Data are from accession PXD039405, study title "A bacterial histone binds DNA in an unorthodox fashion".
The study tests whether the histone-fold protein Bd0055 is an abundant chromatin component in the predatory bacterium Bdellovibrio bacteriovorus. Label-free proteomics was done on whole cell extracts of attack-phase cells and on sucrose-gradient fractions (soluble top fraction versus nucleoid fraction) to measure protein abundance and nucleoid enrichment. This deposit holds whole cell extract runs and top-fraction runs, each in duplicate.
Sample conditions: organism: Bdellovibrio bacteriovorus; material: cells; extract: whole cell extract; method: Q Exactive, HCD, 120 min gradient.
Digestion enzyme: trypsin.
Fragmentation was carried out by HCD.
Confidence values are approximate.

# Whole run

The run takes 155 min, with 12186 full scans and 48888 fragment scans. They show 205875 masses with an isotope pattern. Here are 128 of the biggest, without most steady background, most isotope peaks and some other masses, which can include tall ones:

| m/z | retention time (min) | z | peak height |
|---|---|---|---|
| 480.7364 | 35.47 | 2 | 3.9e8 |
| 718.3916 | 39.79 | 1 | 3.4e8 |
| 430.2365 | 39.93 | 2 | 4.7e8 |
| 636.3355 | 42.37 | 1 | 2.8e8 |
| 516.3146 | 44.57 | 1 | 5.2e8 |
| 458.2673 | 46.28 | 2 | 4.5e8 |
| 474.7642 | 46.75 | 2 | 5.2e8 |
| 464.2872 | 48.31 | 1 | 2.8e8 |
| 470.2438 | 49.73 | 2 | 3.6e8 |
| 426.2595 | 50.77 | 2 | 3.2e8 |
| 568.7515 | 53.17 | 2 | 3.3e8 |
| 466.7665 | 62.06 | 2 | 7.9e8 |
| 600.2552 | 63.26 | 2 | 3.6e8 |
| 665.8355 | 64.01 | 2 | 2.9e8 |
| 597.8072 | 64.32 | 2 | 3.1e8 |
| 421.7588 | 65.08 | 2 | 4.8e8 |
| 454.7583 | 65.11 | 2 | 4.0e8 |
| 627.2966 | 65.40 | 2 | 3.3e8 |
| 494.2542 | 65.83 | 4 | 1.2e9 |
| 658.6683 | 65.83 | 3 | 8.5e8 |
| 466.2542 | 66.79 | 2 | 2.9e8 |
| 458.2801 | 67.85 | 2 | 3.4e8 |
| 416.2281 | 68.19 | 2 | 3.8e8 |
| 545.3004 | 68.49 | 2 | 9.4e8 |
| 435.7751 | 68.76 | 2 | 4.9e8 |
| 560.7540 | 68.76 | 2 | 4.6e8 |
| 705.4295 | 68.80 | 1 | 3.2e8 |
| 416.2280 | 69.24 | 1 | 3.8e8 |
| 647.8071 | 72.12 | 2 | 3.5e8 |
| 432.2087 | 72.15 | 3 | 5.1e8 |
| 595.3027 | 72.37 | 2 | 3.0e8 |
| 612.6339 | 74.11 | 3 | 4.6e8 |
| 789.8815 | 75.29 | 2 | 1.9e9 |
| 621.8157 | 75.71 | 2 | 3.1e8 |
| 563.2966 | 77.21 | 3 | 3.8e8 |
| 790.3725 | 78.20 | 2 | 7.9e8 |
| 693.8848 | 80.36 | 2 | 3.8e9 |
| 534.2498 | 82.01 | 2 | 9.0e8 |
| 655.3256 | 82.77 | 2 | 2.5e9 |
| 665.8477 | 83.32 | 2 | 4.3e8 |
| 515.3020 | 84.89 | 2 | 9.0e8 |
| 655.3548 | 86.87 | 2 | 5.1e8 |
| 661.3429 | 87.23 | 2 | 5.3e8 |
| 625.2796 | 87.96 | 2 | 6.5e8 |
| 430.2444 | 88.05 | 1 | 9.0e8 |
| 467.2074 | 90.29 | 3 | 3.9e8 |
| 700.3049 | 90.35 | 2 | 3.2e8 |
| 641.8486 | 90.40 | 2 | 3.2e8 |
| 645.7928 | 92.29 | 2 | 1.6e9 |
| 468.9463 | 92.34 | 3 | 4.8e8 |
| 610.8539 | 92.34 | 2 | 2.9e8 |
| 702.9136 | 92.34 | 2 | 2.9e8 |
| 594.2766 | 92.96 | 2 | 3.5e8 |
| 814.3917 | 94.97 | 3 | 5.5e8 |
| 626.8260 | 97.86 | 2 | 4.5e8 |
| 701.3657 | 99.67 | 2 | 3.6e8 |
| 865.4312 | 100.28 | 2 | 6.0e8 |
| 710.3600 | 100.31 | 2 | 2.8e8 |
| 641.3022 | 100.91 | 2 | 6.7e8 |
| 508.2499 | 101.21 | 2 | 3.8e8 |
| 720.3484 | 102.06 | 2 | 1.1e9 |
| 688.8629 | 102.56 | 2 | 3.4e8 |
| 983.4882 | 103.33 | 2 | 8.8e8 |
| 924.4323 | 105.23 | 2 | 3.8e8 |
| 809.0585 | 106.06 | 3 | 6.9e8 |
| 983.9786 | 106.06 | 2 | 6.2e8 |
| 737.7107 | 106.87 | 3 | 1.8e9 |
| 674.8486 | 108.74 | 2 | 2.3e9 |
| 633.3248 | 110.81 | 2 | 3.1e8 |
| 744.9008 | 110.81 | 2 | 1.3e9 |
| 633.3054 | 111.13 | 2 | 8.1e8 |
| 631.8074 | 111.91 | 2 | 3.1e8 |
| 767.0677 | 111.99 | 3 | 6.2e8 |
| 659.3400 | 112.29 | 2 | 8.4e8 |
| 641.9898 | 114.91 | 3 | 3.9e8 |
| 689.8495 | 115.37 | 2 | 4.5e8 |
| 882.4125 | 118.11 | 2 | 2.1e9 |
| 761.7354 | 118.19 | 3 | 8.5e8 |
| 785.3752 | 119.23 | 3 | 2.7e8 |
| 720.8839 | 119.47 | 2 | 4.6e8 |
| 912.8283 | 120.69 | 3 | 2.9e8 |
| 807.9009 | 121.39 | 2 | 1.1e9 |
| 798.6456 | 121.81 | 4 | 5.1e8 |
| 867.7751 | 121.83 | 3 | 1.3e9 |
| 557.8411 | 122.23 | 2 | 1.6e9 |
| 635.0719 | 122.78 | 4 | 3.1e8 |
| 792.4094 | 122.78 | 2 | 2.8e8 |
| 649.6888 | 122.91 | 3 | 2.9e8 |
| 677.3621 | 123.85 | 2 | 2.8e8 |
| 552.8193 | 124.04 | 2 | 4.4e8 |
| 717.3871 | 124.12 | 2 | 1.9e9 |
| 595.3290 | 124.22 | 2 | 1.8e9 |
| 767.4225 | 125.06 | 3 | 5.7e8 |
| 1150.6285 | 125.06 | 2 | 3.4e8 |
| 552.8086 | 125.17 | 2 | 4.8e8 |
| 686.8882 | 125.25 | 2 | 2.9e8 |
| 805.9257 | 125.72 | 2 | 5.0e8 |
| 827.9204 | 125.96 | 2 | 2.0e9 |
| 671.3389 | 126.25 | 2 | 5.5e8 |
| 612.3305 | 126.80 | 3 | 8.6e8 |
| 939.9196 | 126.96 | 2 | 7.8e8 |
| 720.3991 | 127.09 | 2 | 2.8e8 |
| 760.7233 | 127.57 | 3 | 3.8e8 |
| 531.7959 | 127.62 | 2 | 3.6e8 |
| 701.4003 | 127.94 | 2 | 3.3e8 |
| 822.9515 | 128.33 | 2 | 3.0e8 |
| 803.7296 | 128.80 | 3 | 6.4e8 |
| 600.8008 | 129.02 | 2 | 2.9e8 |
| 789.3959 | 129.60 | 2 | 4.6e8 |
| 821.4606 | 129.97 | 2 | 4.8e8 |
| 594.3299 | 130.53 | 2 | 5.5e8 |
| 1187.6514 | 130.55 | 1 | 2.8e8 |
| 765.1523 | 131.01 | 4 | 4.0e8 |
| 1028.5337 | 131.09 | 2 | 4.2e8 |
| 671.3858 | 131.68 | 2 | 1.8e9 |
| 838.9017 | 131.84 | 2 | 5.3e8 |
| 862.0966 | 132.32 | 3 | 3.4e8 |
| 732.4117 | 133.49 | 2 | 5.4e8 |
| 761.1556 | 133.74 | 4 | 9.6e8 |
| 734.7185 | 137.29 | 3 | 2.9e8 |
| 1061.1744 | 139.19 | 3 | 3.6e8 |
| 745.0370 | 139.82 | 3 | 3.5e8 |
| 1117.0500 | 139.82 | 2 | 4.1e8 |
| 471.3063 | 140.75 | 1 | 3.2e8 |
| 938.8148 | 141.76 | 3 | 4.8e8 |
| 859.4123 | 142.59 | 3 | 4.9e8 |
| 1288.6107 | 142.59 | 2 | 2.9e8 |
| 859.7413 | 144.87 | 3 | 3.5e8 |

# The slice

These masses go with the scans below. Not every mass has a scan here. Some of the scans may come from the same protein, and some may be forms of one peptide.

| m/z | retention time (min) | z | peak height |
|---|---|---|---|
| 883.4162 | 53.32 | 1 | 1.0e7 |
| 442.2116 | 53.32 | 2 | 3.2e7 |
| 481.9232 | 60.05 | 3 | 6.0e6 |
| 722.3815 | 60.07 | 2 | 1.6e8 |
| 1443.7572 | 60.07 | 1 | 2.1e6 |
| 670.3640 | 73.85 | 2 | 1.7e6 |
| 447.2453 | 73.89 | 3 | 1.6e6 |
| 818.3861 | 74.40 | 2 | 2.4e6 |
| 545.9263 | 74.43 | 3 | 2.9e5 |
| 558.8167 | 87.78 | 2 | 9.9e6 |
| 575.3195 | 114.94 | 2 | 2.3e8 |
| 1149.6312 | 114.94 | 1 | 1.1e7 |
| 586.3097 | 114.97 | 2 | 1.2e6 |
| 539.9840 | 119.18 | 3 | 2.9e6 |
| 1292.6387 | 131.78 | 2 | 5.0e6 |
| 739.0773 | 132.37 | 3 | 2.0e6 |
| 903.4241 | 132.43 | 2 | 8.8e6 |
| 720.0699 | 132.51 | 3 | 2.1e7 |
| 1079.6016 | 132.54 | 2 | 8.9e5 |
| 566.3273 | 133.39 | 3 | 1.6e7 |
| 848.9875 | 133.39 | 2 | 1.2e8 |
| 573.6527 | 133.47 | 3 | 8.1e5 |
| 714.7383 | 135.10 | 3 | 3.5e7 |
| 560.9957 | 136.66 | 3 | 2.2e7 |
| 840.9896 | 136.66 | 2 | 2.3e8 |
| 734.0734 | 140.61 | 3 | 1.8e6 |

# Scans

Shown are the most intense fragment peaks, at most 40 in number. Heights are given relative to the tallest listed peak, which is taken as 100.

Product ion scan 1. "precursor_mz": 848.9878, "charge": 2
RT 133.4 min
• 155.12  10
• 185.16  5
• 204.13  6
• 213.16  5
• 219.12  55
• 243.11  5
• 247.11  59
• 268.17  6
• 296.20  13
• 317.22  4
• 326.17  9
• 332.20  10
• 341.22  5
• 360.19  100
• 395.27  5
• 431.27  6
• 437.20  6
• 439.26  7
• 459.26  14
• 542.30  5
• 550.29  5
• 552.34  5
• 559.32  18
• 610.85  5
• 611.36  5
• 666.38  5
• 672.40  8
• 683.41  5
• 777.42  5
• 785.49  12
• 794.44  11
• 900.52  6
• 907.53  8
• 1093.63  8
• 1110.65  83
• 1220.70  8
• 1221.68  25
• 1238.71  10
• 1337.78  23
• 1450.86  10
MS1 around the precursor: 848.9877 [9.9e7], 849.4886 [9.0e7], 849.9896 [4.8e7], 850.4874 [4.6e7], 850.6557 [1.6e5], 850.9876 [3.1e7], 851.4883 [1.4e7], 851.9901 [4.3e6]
Annotated peaks: 204.13 -> y2, 317.22 -> y3, 559.32 -> y5, 672.40 -> y6, 785.49 -> y7, 1110.65 -> y10, 1238.71 -> y11, 1337.78 -> y12, 1450.86 -> y13, 247.11 -> b2, 360.19 -> b3, 459.26 -> b4, 542.30 -> y5-NH3, 1093.63 -> y10-NH3, 1220.70 -> y11-H2O, 1221.68 -> y11-NH3, 610.85 -> y11-H2O++, 296.20 -> b3-CH4SO, 395.27 -> b4-CH4SO, 219.12 -> a2, 332.20 -> a3, 431.27 -> a4, 185.16 -> int VI-CO, 213.16 -> int VI, 243.11 -> int NQ, 326.17 -> int PLD, 341.22 -> int IVQ, 439.26 -> int PLDL, 552.34 -> int PLDLL, 666.38 -> int PLDLLN, 611.36 -> y11-H2O++ iso1
Best candidate: M[Oxidation]VIVQPLDLLNQIGK
Estimated confidence: 99%

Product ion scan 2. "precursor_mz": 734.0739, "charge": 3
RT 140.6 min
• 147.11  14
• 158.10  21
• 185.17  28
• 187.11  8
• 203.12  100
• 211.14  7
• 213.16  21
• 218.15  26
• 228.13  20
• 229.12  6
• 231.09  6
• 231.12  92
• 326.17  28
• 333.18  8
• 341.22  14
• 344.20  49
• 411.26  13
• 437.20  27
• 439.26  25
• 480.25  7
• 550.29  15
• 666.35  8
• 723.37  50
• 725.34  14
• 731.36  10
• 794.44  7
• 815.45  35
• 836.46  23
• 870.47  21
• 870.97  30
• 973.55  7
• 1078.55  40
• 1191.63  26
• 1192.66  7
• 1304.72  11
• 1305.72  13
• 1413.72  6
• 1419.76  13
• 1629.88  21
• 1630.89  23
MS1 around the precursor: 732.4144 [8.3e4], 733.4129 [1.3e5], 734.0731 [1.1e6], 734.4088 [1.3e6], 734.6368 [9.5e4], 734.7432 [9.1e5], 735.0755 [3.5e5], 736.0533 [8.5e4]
Annotated peaks: 147.11 -> y1, 218.15 -> y2, 333.18 -> y3, 480.25 -> y4, 666.35 -> y5, 723.37 -> y6, 836.46 -> y7, 1078.55 -> y9, 1191.63 -> y10, 1304.72 -> y11, 1419.76 -> y12, 1629.88 -> y14, 815.45 -> y14++, 231.12 -> b2, 344.20 -> b3, 870.47 -> y15-H2O++, 870.97 -> y15-NH3++, 203.12 -> a2, 185.17 -> int VI-CO, 211.14 -> int PL, 213.16 -> int VI, 228.13 -> int VQ, 229.12 -> int LD, 326.17 -> int PLD, 341.22 -> int IVQ, 439.26 -> int PLDL, 1305.72 -> y11 iso1, 1630.89 -> y14 iso1
Best candidate: MVIVQPLDLLNQIGK[Carboxymethyl]FDAK
Estimated confidence: 75%

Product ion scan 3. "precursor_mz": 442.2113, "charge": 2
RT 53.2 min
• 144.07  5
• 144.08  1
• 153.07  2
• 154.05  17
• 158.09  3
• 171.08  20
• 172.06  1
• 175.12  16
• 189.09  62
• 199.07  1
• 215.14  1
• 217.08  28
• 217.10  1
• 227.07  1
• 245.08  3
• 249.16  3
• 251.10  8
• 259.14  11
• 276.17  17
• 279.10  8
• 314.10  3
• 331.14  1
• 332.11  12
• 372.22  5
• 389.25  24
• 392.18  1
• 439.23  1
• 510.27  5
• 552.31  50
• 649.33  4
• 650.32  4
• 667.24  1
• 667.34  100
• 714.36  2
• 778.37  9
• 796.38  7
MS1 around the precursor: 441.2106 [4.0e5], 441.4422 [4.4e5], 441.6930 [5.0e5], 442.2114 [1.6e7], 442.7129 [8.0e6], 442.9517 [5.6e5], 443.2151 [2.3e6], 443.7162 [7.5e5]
Annotated peaks: 175.12 -> y1, 276.17 -> y2, 389.25 -> y3, 552.31 -> y4, 667.34 -> y5, 796.38 -> y6, 217.08 -> b2, 332.11 -> b3, 158.09 -> y1-NH3, 259.14 -> y2-NH3, 372.22 -> y3-NH3, 649.33 -> y5-H2O, 778.37 -> y6-H2O, 199.07 -> b2-H2O, 314.10 -> b3-H2O, 189.09 -> a2, 215.14 -> int LT, 227.07 -> int ED-H2O, 245.08 -> int ED, 251.10 -> int DY-CO, 279.10 -> int DY, 392.18 -> int DYL
Best candidate: SEDYLTR
Estimated confidence: 99%

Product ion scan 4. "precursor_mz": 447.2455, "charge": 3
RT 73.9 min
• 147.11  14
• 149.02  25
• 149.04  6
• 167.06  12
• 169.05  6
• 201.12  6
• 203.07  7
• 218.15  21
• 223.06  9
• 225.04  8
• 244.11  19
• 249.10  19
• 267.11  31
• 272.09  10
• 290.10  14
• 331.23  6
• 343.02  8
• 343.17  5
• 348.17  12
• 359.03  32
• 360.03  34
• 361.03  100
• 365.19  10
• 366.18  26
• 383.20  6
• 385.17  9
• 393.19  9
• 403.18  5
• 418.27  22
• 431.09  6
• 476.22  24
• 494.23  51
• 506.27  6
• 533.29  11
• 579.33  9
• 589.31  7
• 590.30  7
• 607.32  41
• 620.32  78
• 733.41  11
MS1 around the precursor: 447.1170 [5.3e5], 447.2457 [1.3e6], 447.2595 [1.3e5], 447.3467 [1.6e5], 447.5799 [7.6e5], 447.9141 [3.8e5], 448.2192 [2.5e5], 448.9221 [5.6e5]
Annotated peaks: 147.11 -> y1, 218.15 -> y2, 331.23 -> y3, 418.27 -> y4, 533.29 -> y5, 620.32 -> y6, 733.41 -> y7, 267.11 -> b2, 366.18 -> b3, 494.23 -> b4, 607.32 -> b5, 201.12 -> y2-NH3, 249.10 -> b2-H2O, 348.17 -> b3-H2O, 476.22 -> b4-H2O, 589.31 -> b5-H2O, 579.33 -> a5, 203.07 -> int SD, 272.09 -> int SDS-H2O, 290.10 -> int SDS, 365.19 -> int HVQ, 403.18 -> int LSDS
Best candidate: EHVQLLSDSLAK
Estimated confidence: 99%

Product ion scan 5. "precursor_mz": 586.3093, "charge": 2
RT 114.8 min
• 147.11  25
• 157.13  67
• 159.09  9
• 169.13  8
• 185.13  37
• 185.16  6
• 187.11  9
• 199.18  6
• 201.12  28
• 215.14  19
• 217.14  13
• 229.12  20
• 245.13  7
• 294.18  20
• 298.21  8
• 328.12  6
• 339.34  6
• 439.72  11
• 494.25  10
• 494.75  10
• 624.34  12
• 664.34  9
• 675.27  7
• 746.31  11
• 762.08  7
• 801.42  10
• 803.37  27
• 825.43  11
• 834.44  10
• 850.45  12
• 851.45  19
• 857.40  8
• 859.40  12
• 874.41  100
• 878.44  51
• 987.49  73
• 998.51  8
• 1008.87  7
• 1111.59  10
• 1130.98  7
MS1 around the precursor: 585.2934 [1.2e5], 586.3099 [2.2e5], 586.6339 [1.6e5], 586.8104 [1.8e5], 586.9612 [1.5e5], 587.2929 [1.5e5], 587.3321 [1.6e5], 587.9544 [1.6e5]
Annotated peaks: 147.11 -> y1, 294.18 -> y2, 803.37 -> y6, 874.41 -> y7, 987.49 -> y8, 494.25 -> y8++, 185.13 -> b2, 298.21 -> b3, 878.44 -> b8, 157.13 -> a2, 850.45 -> a8
Best candidate: ALIAFNPEFK + a sodium ion in place of a proton (+21.982 Da) (site open)
Estimated confidence: 90%

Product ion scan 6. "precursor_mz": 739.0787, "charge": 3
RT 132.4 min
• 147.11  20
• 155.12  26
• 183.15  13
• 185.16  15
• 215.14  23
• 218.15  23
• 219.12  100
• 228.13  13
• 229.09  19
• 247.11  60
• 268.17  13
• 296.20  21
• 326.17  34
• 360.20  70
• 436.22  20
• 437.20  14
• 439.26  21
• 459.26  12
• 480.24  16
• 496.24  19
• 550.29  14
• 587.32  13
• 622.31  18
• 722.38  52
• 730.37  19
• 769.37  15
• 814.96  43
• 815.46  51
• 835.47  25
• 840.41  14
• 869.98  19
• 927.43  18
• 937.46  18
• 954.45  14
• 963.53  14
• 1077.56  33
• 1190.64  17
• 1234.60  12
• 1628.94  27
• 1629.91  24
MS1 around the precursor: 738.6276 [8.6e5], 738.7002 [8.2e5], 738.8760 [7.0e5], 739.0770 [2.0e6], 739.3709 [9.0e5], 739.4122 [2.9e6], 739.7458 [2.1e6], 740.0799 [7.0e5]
Relative to scan 1, the neutral mass is about 518.25 Da heavier. The peaks in common include scan 1's b2, b3 and b4. Shifted by that mass: scan 1's y2 to 722.38 (y6 here), y3 to 835.47 (y7 here), y5 to 1077.56 (y9 here), y6 to 1190.64 (y10 here).
Annotated peaks: 147.11 -> y1, 218.15 -> y2, 480.24 -> y4, 722.38 -> y6, 835.47 -> y7, 963.53 -> y8, 1077.56 -> y9, 1190.64 -> y10, 814.96 -> y14++, 247.11 -> b2, 360.20 -> b3, 459.26 -> b4, 587.32 -> b5, 869.98 -> y15-H2O++, 296.20 -> b3-CH4SO, 219.12 -> a2, 228.13 -> int VQ, 326.17 -> int PLD, 439.26 -> int PLDL, 815.46 -> y14++ iso1
Best candidate: M[Oxidation]VIVQPLDLLNQIGK[Carbamidomethyl]FDAK
Estimated confidence: 75%

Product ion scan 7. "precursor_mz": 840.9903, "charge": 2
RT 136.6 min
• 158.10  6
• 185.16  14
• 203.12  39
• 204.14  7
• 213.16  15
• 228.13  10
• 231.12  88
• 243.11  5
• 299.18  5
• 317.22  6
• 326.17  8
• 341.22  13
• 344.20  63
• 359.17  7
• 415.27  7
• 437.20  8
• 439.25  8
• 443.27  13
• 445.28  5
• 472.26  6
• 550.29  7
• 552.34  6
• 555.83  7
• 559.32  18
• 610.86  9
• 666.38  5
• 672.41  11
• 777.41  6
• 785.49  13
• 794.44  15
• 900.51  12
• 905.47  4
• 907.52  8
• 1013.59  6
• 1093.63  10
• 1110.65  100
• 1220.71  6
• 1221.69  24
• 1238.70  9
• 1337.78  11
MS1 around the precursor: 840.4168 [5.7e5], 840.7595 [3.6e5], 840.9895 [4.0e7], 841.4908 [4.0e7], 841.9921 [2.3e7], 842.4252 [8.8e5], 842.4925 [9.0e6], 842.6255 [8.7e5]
Against scan 1, the neutral mass is about 15.99 Da lighter. Recurring here: that scan's y2, y3, y5, y6, y7, y10, y11 and y12. Shifted by that mass: that scan's b2 to 231.12, b3 to 344.20, b4 to 443.27.
Annotated peaks: 204.14 -> y2, 317.22 -> y3, 445.28 -> y4, 559.32 -> y5, 672.41 -> y6, 785.49 -> y7, 900.51 -> y8, 1013.59 -> y9, 1110.65 -> y10, 555.83 -> y10++, 1238.70 -> y11, 1337.78 -> y12, 231.12 -> b2, 344.20 -> b3, 443.27 -> b4, 1093.63 -> y10-NH3, 1220.71 -> y11-H2O, 1221.69 -> y11-NH3, 610.86 -> y11-H2O++, 203.12 -> a2, 415.27 -> a4, 185.16 -> int VI-CO, 213.16 -> int VI, 228.13 -> int VQ, 243.11 -> int NQ, 326.17 -> int PLD, 341.22 -> int IVQ, 439.25 -> int PLDL, 552.34 -> int PLDLL, 666.38 -> int PLDLLN
Best candidate: MVIVQPLDLLNQIGK
Estimated confidence: 99%

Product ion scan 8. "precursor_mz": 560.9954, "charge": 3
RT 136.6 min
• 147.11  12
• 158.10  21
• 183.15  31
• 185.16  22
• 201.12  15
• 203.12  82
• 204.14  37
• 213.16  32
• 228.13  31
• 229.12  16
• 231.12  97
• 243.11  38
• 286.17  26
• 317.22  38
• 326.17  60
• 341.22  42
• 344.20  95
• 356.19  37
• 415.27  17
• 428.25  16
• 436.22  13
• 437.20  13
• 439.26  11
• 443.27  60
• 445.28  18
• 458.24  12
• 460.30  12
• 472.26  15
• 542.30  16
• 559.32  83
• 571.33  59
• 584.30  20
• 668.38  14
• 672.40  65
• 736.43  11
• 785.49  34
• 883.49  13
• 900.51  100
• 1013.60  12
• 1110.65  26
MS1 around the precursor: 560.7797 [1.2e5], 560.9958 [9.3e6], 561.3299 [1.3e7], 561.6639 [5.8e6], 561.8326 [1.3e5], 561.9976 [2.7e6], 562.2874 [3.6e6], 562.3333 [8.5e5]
The same neutral mass as scan 7, in a different charge state and at about the same time. Shared peaks include scan 7's y3, y4, y5, y6, y7, y8, y9 and y10.
Annotated peaks: 147.11 -> y1, 204.14 -> y2, 317.22 -> y3, 445.28 -> y4, 559.32 -> y5, 672.40 -> y6, 785.49 -> y7, 900.51 -> y8, 1013.60 -> y9, 1110.65 -> y10, 231.12 -> b2, 344.20 -> b3, 443.27 -> b4, 571.33 -> b5, 668.38 -> b6, 428.25 -> y4-NH3, 542.30 -> y5-NH3, 883.49 -> y8-NH3, 203.12 -> a2, 415.27 -> a4, 185.16 -> int VI-CO, 201.12 -> int LD-CO, 213.16 -> int VI, 228.13 -> int VQ, 229.12 -> int LD, 243.11 -> int NQ, 326.17 -> int PLD, 341.22 -> int IVQ, 356.19 -> int LNQ, 439.26 -> int PLDL
Best candidate: MVIVQPLDLLNQIGK
Estimated confidence: 99%

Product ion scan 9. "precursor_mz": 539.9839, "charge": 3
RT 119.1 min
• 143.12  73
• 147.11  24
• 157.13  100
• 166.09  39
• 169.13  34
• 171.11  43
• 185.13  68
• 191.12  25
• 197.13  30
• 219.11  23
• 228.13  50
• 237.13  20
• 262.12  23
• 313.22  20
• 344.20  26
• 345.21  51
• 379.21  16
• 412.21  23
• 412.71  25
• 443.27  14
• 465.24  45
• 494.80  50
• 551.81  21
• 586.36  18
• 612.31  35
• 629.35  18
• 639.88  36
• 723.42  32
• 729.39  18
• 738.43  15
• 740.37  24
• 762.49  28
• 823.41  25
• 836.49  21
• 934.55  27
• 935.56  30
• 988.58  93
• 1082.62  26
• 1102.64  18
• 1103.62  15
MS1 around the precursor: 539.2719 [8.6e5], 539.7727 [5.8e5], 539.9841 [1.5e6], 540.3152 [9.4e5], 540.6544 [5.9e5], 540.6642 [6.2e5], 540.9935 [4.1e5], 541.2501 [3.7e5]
Annotated peaks: 147.11 -> y1, 762.49 -> y6, 988.58 -> y8, 494.80 -> y8++, 551.81 -> y9++, 185.13 -> b2, 157.13 -> a2, 729.39 -> int PEFK[Carbamidomethyl]GI
Best candidate: ALIAFNPEFK[Carbamidomethyl]GILK
Estimated confidence: 35%

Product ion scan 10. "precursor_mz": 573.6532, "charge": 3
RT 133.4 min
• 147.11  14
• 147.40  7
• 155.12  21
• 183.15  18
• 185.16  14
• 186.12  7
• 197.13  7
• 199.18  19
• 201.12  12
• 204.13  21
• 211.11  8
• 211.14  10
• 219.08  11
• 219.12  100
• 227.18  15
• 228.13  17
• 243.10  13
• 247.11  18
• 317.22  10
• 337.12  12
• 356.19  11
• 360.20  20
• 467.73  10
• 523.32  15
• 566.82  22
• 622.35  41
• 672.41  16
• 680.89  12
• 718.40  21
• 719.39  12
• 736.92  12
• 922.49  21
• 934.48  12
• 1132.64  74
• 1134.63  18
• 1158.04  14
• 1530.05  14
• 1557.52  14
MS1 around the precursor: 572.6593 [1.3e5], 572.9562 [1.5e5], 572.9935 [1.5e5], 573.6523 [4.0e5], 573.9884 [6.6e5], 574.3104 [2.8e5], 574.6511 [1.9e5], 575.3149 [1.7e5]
Relative to scan 1, this peptide measures about 21.98 Da heavier. Recurring here: that scan's b2, b3, y2, y3 and y6. Moved by the same mass: scan 1's y10 to 1132.64.
Annotated peaks: 147.11 -> y1, 204.13 -> y2, 317.22 -> y3, 672.41 -> y6, 922.49 -> y8, 1132.64 -> y10, 566.82 -> y10++, 736.92 -> y13++, 247.11 -> b2, 360.20 -> b3, 934.48 -> b8, 186.12 -> y2-H2O, 622.35 -> y11-NH3++, 523.32 -> b5-CH4SO, 219.12 -> a2, 183.15 -> int PL-CO, 199.18 -> int LL-CO, 211.14 -> int PL, 227.18 -> int LL, 228.13 -> int VQ
Best candidate: M[Oxidation]VIVQPLDLLNQIGK + a sodium ion in place of a proton (+21.982 Da) (site open)
Estimated confidence: 90%

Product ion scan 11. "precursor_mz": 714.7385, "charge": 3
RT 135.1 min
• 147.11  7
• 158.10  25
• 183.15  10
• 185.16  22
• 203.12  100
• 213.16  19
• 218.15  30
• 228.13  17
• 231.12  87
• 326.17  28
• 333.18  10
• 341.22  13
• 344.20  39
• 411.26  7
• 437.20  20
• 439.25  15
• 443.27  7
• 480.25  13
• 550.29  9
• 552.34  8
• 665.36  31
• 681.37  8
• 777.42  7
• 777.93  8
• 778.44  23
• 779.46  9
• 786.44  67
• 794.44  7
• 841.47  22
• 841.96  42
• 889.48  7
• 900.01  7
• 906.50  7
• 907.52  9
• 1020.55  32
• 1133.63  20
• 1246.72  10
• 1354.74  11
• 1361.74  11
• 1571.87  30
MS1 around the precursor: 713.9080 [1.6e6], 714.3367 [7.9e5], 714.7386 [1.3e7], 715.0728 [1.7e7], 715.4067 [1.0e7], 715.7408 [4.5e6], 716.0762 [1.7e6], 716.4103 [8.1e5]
Compared with scan 7, this peptide measures about 461.23 Da heavier. Recurring here: that scan's b2, b3 and b4. Shifted by that mass: scan 7's y2 to 665.36 (y6 here), y3 to 778.44 (y7 here), y4 to 906.50 (y8 here), y5 to 1020.55 (y9 here), y6 to 1133.63 (y10 here).
Annotated peaks: 147.11 -> y1, 218.15 -> y2, 333.18 -> y3, 480.25 -> y4, 665.36 -> y6, 778.44 -> y7, 906.50 -> y8, 1020.55 -> y9, 1133.63 -> y10, 1246.72 -> y11, 1361.74 -> y12, 681.37 -> y12++, 1571.87 -> y14, 786.44 -> y14++, 900.01 -> y16++, 231.12 -> b2, 344.20 -> b3, 443.27 -> b4, 889.48 -> y8-NH3, 777.93 -> y14-NH3++, 841.47 -> y15-H2O++, 841.96 -> y15-NH3++, 203.12 -> a2, 185.16 -> int VI-CO, 213.16 -> int VI, 228.13 -> int VQ, 326.17 -> int PLD, 341.22 -> int IVQ, 439.25 -> int PLDL
Best candidate: MVIVQPLDLLNQIGKFDAK
Estimated confidence: 99%

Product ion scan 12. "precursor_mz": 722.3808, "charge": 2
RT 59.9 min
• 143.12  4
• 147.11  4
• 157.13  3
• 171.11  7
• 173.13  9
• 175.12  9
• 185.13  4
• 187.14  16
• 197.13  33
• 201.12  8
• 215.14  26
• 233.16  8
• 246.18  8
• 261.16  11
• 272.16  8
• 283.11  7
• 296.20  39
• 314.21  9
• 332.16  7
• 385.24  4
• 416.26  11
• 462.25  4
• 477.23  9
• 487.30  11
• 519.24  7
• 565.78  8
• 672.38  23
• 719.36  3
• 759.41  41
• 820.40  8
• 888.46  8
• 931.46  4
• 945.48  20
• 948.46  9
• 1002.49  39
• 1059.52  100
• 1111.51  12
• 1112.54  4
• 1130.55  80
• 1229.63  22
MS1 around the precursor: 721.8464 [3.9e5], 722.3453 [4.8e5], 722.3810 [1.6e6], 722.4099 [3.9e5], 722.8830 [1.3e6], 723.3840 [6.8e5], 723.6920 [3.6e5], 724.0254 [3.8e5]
Annotated peaks: 175.12 -> y1, 416.26 -> y4, 487.30 -> y5, 672.38 -> y7, 759.41 -> y8, 888.46 -> y9, 945.48 -> y10, 1002.49 -> y11, 1059.52 -> y12, 1130.55 -> y13, 565.78 -> y13++, 1229.63 -> y14, 215.14 -> b2, 314.21 -> b3, 385.24 -> b4, 1112.54 -> y13-H2O, 197.13 -> b2-H2O, 296.20 -> b3-H2O, 187.14 -> a2, 143.12 -> int VA-CO, 171.11 -> int VA, 173.13 -> int TV-CO, 201.12 -> int TV, 272.16 -> int TVA
Best candidate: ITVAGGGESGQAGAIR
Estimated confidence: 99%
Looks chimeric with: ALM[Oxidation]YQTTVNEEK, 2+, precursor 721.84. Ions: 147.11 -> y1, 185.13 -> b2, 332.16 -> b3, 519.24 -> y4, 719.36 -> y6, 820.40 -> y7, 948.46 -> y8

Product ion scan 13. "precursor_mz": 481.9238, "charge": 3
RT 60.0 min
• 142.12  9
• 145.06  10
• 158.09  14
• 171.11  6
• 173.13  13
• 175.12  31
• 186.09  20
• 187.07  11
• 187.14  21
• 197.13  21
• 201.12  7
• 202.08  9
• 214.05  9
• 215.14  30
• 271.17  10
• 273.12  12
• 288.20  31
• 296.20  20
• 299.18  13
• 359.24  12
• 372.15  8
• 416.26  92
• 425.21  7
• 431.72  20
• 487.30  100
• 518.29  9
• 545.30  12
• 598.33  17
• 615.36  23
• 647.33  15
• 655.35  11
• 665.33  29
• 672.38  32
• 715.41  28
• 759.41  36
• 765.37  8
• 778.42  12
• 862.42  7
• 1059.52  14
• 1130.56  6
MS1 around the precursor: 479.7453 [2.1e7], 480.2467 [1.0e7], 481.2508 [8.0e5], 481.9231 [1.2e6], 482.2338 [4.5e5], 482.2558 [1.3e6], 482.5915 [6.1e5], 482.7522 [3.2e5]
Same neutral mass as scan 12, in a different charge state and at about the same time. Recurring here: that scan's b2, y1, y4, y5, y7, y8, y12 and y13.
Annotated peaks: 175.12 -> y1, 288.20 -> y2, 359.24 -> y3, 416.26 -> y4, 487.30 -> y5, 615.36 -> y6, 672.38 -> y7, 759.41 -> y8, 1059.52 -> y12, 1130.56 -> y13, 215.14 -> b2, 158.09 -> y1-NH3, 271.17 -> y2-NH3, 598.33 -> y6-NH3, 655.35 -> y7-NH3, 197.13 -> b2-H2O, 296.20 -> b3-H2O, 187.14 -> a2, 145.06 -> int SG, 171.11 -> int VA, 173.13 -> int TV-CO, 186.09 -> int GQ, 187.07 -> int GE, 201.12 -> int TV, 273.12 -> int SGQ
Best candidate: ITVAGGGESGQAGAIR
Estimated confidence: 99%

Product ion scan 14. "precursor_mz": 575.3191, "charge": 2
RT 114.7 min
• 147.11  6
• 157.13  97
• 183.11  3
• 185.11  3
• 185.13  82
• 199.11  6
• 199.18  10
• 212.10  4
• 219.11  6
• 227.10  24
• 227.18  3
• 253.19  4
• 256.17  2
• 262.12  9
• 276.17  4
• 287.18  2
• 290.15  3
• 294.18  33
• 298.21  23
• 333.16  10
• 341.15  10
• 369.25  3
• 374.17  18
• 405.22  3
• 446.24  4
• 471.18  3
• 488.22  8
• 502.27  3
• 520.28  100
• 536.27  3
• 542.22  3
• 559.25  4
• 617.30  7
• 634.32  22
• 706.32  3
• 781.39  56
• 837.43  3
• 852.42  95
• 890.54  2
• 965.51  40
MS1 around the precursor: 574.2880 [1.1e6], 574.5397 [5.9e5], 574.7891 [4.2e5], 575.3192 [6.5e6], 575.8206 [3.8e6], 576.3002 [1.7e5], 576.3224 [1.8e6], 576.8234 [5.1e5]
Compared with scan 5, this peptide measures about 21.98 Da lighter. Shared peaks include that scan's b2, b3, y1 and y2. Moved by the same mass: that scan's y6 to 781.39, y7 to 852.42, y8 to 965.51.
Annotated peaks: 147.11 -> y1, 294.18 -> y2, 520.28 -> y4, 634.32 -> y5, 781.39 -> y6, 852.42 -> y7, 965.51 -> y8, 185.13 -> b2, 298.21 -> b3, 369.25 -> b4, 276.17 -> y2-H2O, 405.22 -> y3-H2O, 502.27 -> y4-H2O, 617.30 -> y5-NH3, 157.13 -> a2, 199.11 -> int PE-CO, 199.18 -> int LI-CO, 212.10 -> int NP, 219.11 -> int AF, 227.10 -> int PE, 227.18 -> int LI, 262.12 -> int FN, 333.16 -> int AFN, 341.15 -> int NPE, 374.17 -> int PEF, 446.24 -> int IAFN, 488.22 -> int FNPE
Best candidate: ALIAFNPEFK
Estimated confidence: 99%

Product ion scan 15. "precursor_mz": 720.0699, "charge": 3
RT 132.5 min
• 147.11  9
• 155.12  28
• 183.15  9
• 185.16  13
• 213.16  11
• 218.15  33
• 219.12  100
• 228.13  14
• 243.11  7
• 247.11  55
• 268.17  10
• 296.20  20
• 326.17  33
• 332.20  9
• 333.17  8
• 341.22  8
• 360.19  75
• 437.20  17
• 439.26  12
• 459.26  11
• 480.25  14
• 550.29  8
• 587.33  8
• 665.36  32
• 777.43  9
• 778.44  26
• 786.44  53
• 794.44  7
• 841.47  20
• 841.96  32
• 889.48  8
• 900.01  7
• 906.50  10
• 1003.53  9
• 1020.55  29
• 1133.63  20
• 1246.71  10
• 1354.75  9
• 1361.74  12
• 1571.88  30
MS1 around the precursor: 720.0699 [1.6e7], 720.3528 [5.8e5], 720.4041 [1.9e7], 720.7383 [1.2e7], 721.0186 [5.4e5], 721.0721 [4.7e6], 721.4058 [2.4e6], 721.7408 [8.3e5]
Against scan 11, this peptide measures about 15.99 Da heavier. Shared peaks include scan 11's y8, y9, y10, y11, y12, y14, y14++ and y16++. Shifted by that mass: scan 11's b2 to 247.11, b3 to 360.19, b4 to 459.26.
Annotated peaks: 147.11 -> y1, 218.15 -> y2, 333.17 -> y3, 480.25 -> y4, 665.36 -> y6, 778.44 -> y7, 906.50 -> y8, 1020.55 -> y9, 1133.63 -> y10, 1246.71 -> y11, 1361.74 -> y12, 1571.88 -> y14, 786.44 -> y14++, 900.01 -> y16++, 247.11 -> b2, 360.19 -> b3, 459.26 -> b4, 587.33 -> b5, 889.48 -> y8-NH3, 841.47 -> y15-H2O++, 841.96 -> y15-NH3++, 296.20 -> b3-CH4SO, 219.12 -> a2, 332.20 -> a3, 185.16 -> int VI-CO, 213.16 -> int VI, 228.13 -> int VQ, 243.11 -> int NQ, 326.17 -> int PLD, 341.22 -> int IVQ, 439.26 -> int PLDL
Best candidate: M[Oxidation]VIVQPLDLLNQIGKFDAK
Estimated confidence: 99%

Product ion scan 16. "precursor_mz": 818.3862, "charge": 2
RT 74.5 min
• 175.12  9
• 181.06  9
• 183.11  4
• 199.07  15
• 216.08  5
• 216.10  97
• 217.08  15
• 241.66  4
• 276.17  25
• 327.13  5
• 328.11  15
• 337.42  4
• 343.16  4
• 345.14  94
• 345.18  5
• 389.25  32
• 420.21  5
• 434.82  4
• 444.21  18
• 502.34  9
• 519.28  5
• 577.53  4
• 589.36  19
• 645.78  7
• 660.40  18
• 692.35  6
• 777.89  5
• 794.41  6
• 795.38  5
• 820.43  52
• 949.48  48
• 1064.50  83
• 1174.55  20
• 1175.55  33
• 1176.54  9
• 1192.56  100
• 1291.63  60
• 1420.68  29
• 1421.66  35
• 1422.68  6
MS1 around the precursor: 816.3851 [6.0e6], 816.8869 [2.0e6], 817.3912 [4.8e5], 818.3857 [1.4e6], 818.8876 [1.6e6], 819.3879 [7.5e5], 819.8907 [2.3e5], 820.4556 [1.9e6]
Annotated peaks: 175.12 -> y1, 276.17 -> y2, 389.25 -> y3, 502.34 -> y4, 589.36 -> y5, 660.40 -> y6, 820.43 -> y7, 949.48 -> y8, 1064.50 -> y9, 1192.56 -> y10, 1291.63 -> y11, 1420.68 -> y12, 216.10 -> b2, 345.14 -> b3, 444.21 -> b4, 1174.55 -> y10-H2O, 199.07 -> b2-NH3, 327.13 -> b3-H2O, 328.11 -> b3-NH3, 343.16 -> int VQD
Best candidate: SQEVQDEC[Carbamidomethyl]ASIITR
Estimated confidence: 99%

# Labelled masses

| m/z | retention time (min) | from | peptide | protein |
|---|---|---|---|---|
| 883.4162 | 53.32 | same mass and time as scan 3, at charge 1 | SEDYLTR | rpsI |
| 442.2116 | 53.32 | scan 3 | SEDYLTR | rpsI |
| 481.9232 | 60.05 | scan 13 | ITVAGGGESGQAGAIR | rpsI |
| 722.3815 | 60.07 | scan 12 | ITVAGGGESGQAGAIR | rpsI |
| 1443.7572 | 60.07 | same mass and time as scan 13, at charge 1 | ITVAGGGESGQAGAIR | rpsI |
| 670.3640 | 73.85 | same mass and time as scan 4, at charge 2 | EHVQLLSDSLAK | Uncharacterized protein (Q6MPG9) |
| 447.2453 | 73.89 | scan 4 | EHVQLLSDSLAK | Uncharacterized protein (Q6MPG9) |
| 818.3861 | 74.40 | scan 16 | SQEVQDEC[Carbamidomethyl]ASIITR | Uncharacterized protein (Q6MPG9) |
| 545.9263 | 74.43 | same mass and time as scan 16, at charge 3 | SQEVQDEC[Carbamidomethyl]ASIITR | Uncharacterized protein (Q6MPG9) |
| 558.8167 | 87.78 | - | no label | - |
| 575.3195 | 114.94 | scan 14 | ALIAFNPEFK | rpsI |
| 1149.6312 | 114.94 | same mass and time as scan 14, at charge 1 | ALIAFNPEFK | rpsI |
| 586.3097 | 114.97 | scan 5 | ALIAFNPEFK plus a sodium ion in place of a proton (+21.982 Da), site not determined | rpsI |
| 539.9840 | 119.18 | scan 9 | ALIAFNPEFK[Carbamidomethyl]GILK (only a guess) | rpsI, if the peptide is right |
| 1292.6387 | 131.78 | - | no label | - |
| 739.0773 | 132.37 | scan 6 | M[Oxidation]VIVQPLDLLNQIGK[Carbamidomethyl]FDAK (uncertain) | rpsI, if the peptide is right |
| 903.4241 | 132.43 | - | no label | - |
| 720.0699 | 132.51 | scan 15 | M[Oxidation]VIVQPLDLLNQIGKFDAK | rpsI |
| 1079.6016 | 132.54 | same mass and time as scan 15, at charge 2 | M[Oxidation]VIVQPLDLLNQIGKFDAK | rpsI |
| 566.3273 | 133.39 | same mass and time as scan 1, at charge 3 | M[Oxidation]VIVQPLDLLNQIGK | rpsI |
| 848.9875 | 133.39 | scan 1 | M[Oxidation]VIVQPLDLLNQIGK | rpsI |
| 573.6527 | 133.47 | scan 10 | M[Oxidation]VIVQPLDLLNQIGK, carrying a sodium ion in place of a proton (+21.982 Da) at an undetermined site | rpsI |
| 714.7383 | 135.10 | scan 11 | MVIVQPLDLLNQIGKFDAK | rpsI |
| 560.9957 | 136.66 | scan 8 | MVIVQPLDLLNQIGK | rpsI |
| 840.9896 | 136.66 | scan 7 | MVIVQPLDLLNQIGK | rpsI |
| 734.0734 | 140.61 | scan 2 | MVIVQPLDLLNQIGK[Carboxymethyl]FDAK (uncertain) | rpsI, if the peptide is right |

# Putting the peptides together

- Scans 1, 3, 5, 7, 8, 10, 11, 12, 13, 14 and 15: 5 peptides of Small ribosomal subunit protein uS9 (rpsI, Q6MQH4). These scans cover residues 37-43, 48-82 and 88-97 of its 132 residues. Scans 2, 6 and 9 may belong here too.
- Scans 4 and 16: 2 peptides of Uncharacterized protein (Bd0885, Q6MPG9). These scans cover residues 16-27 and 70-83 of its 113 residues.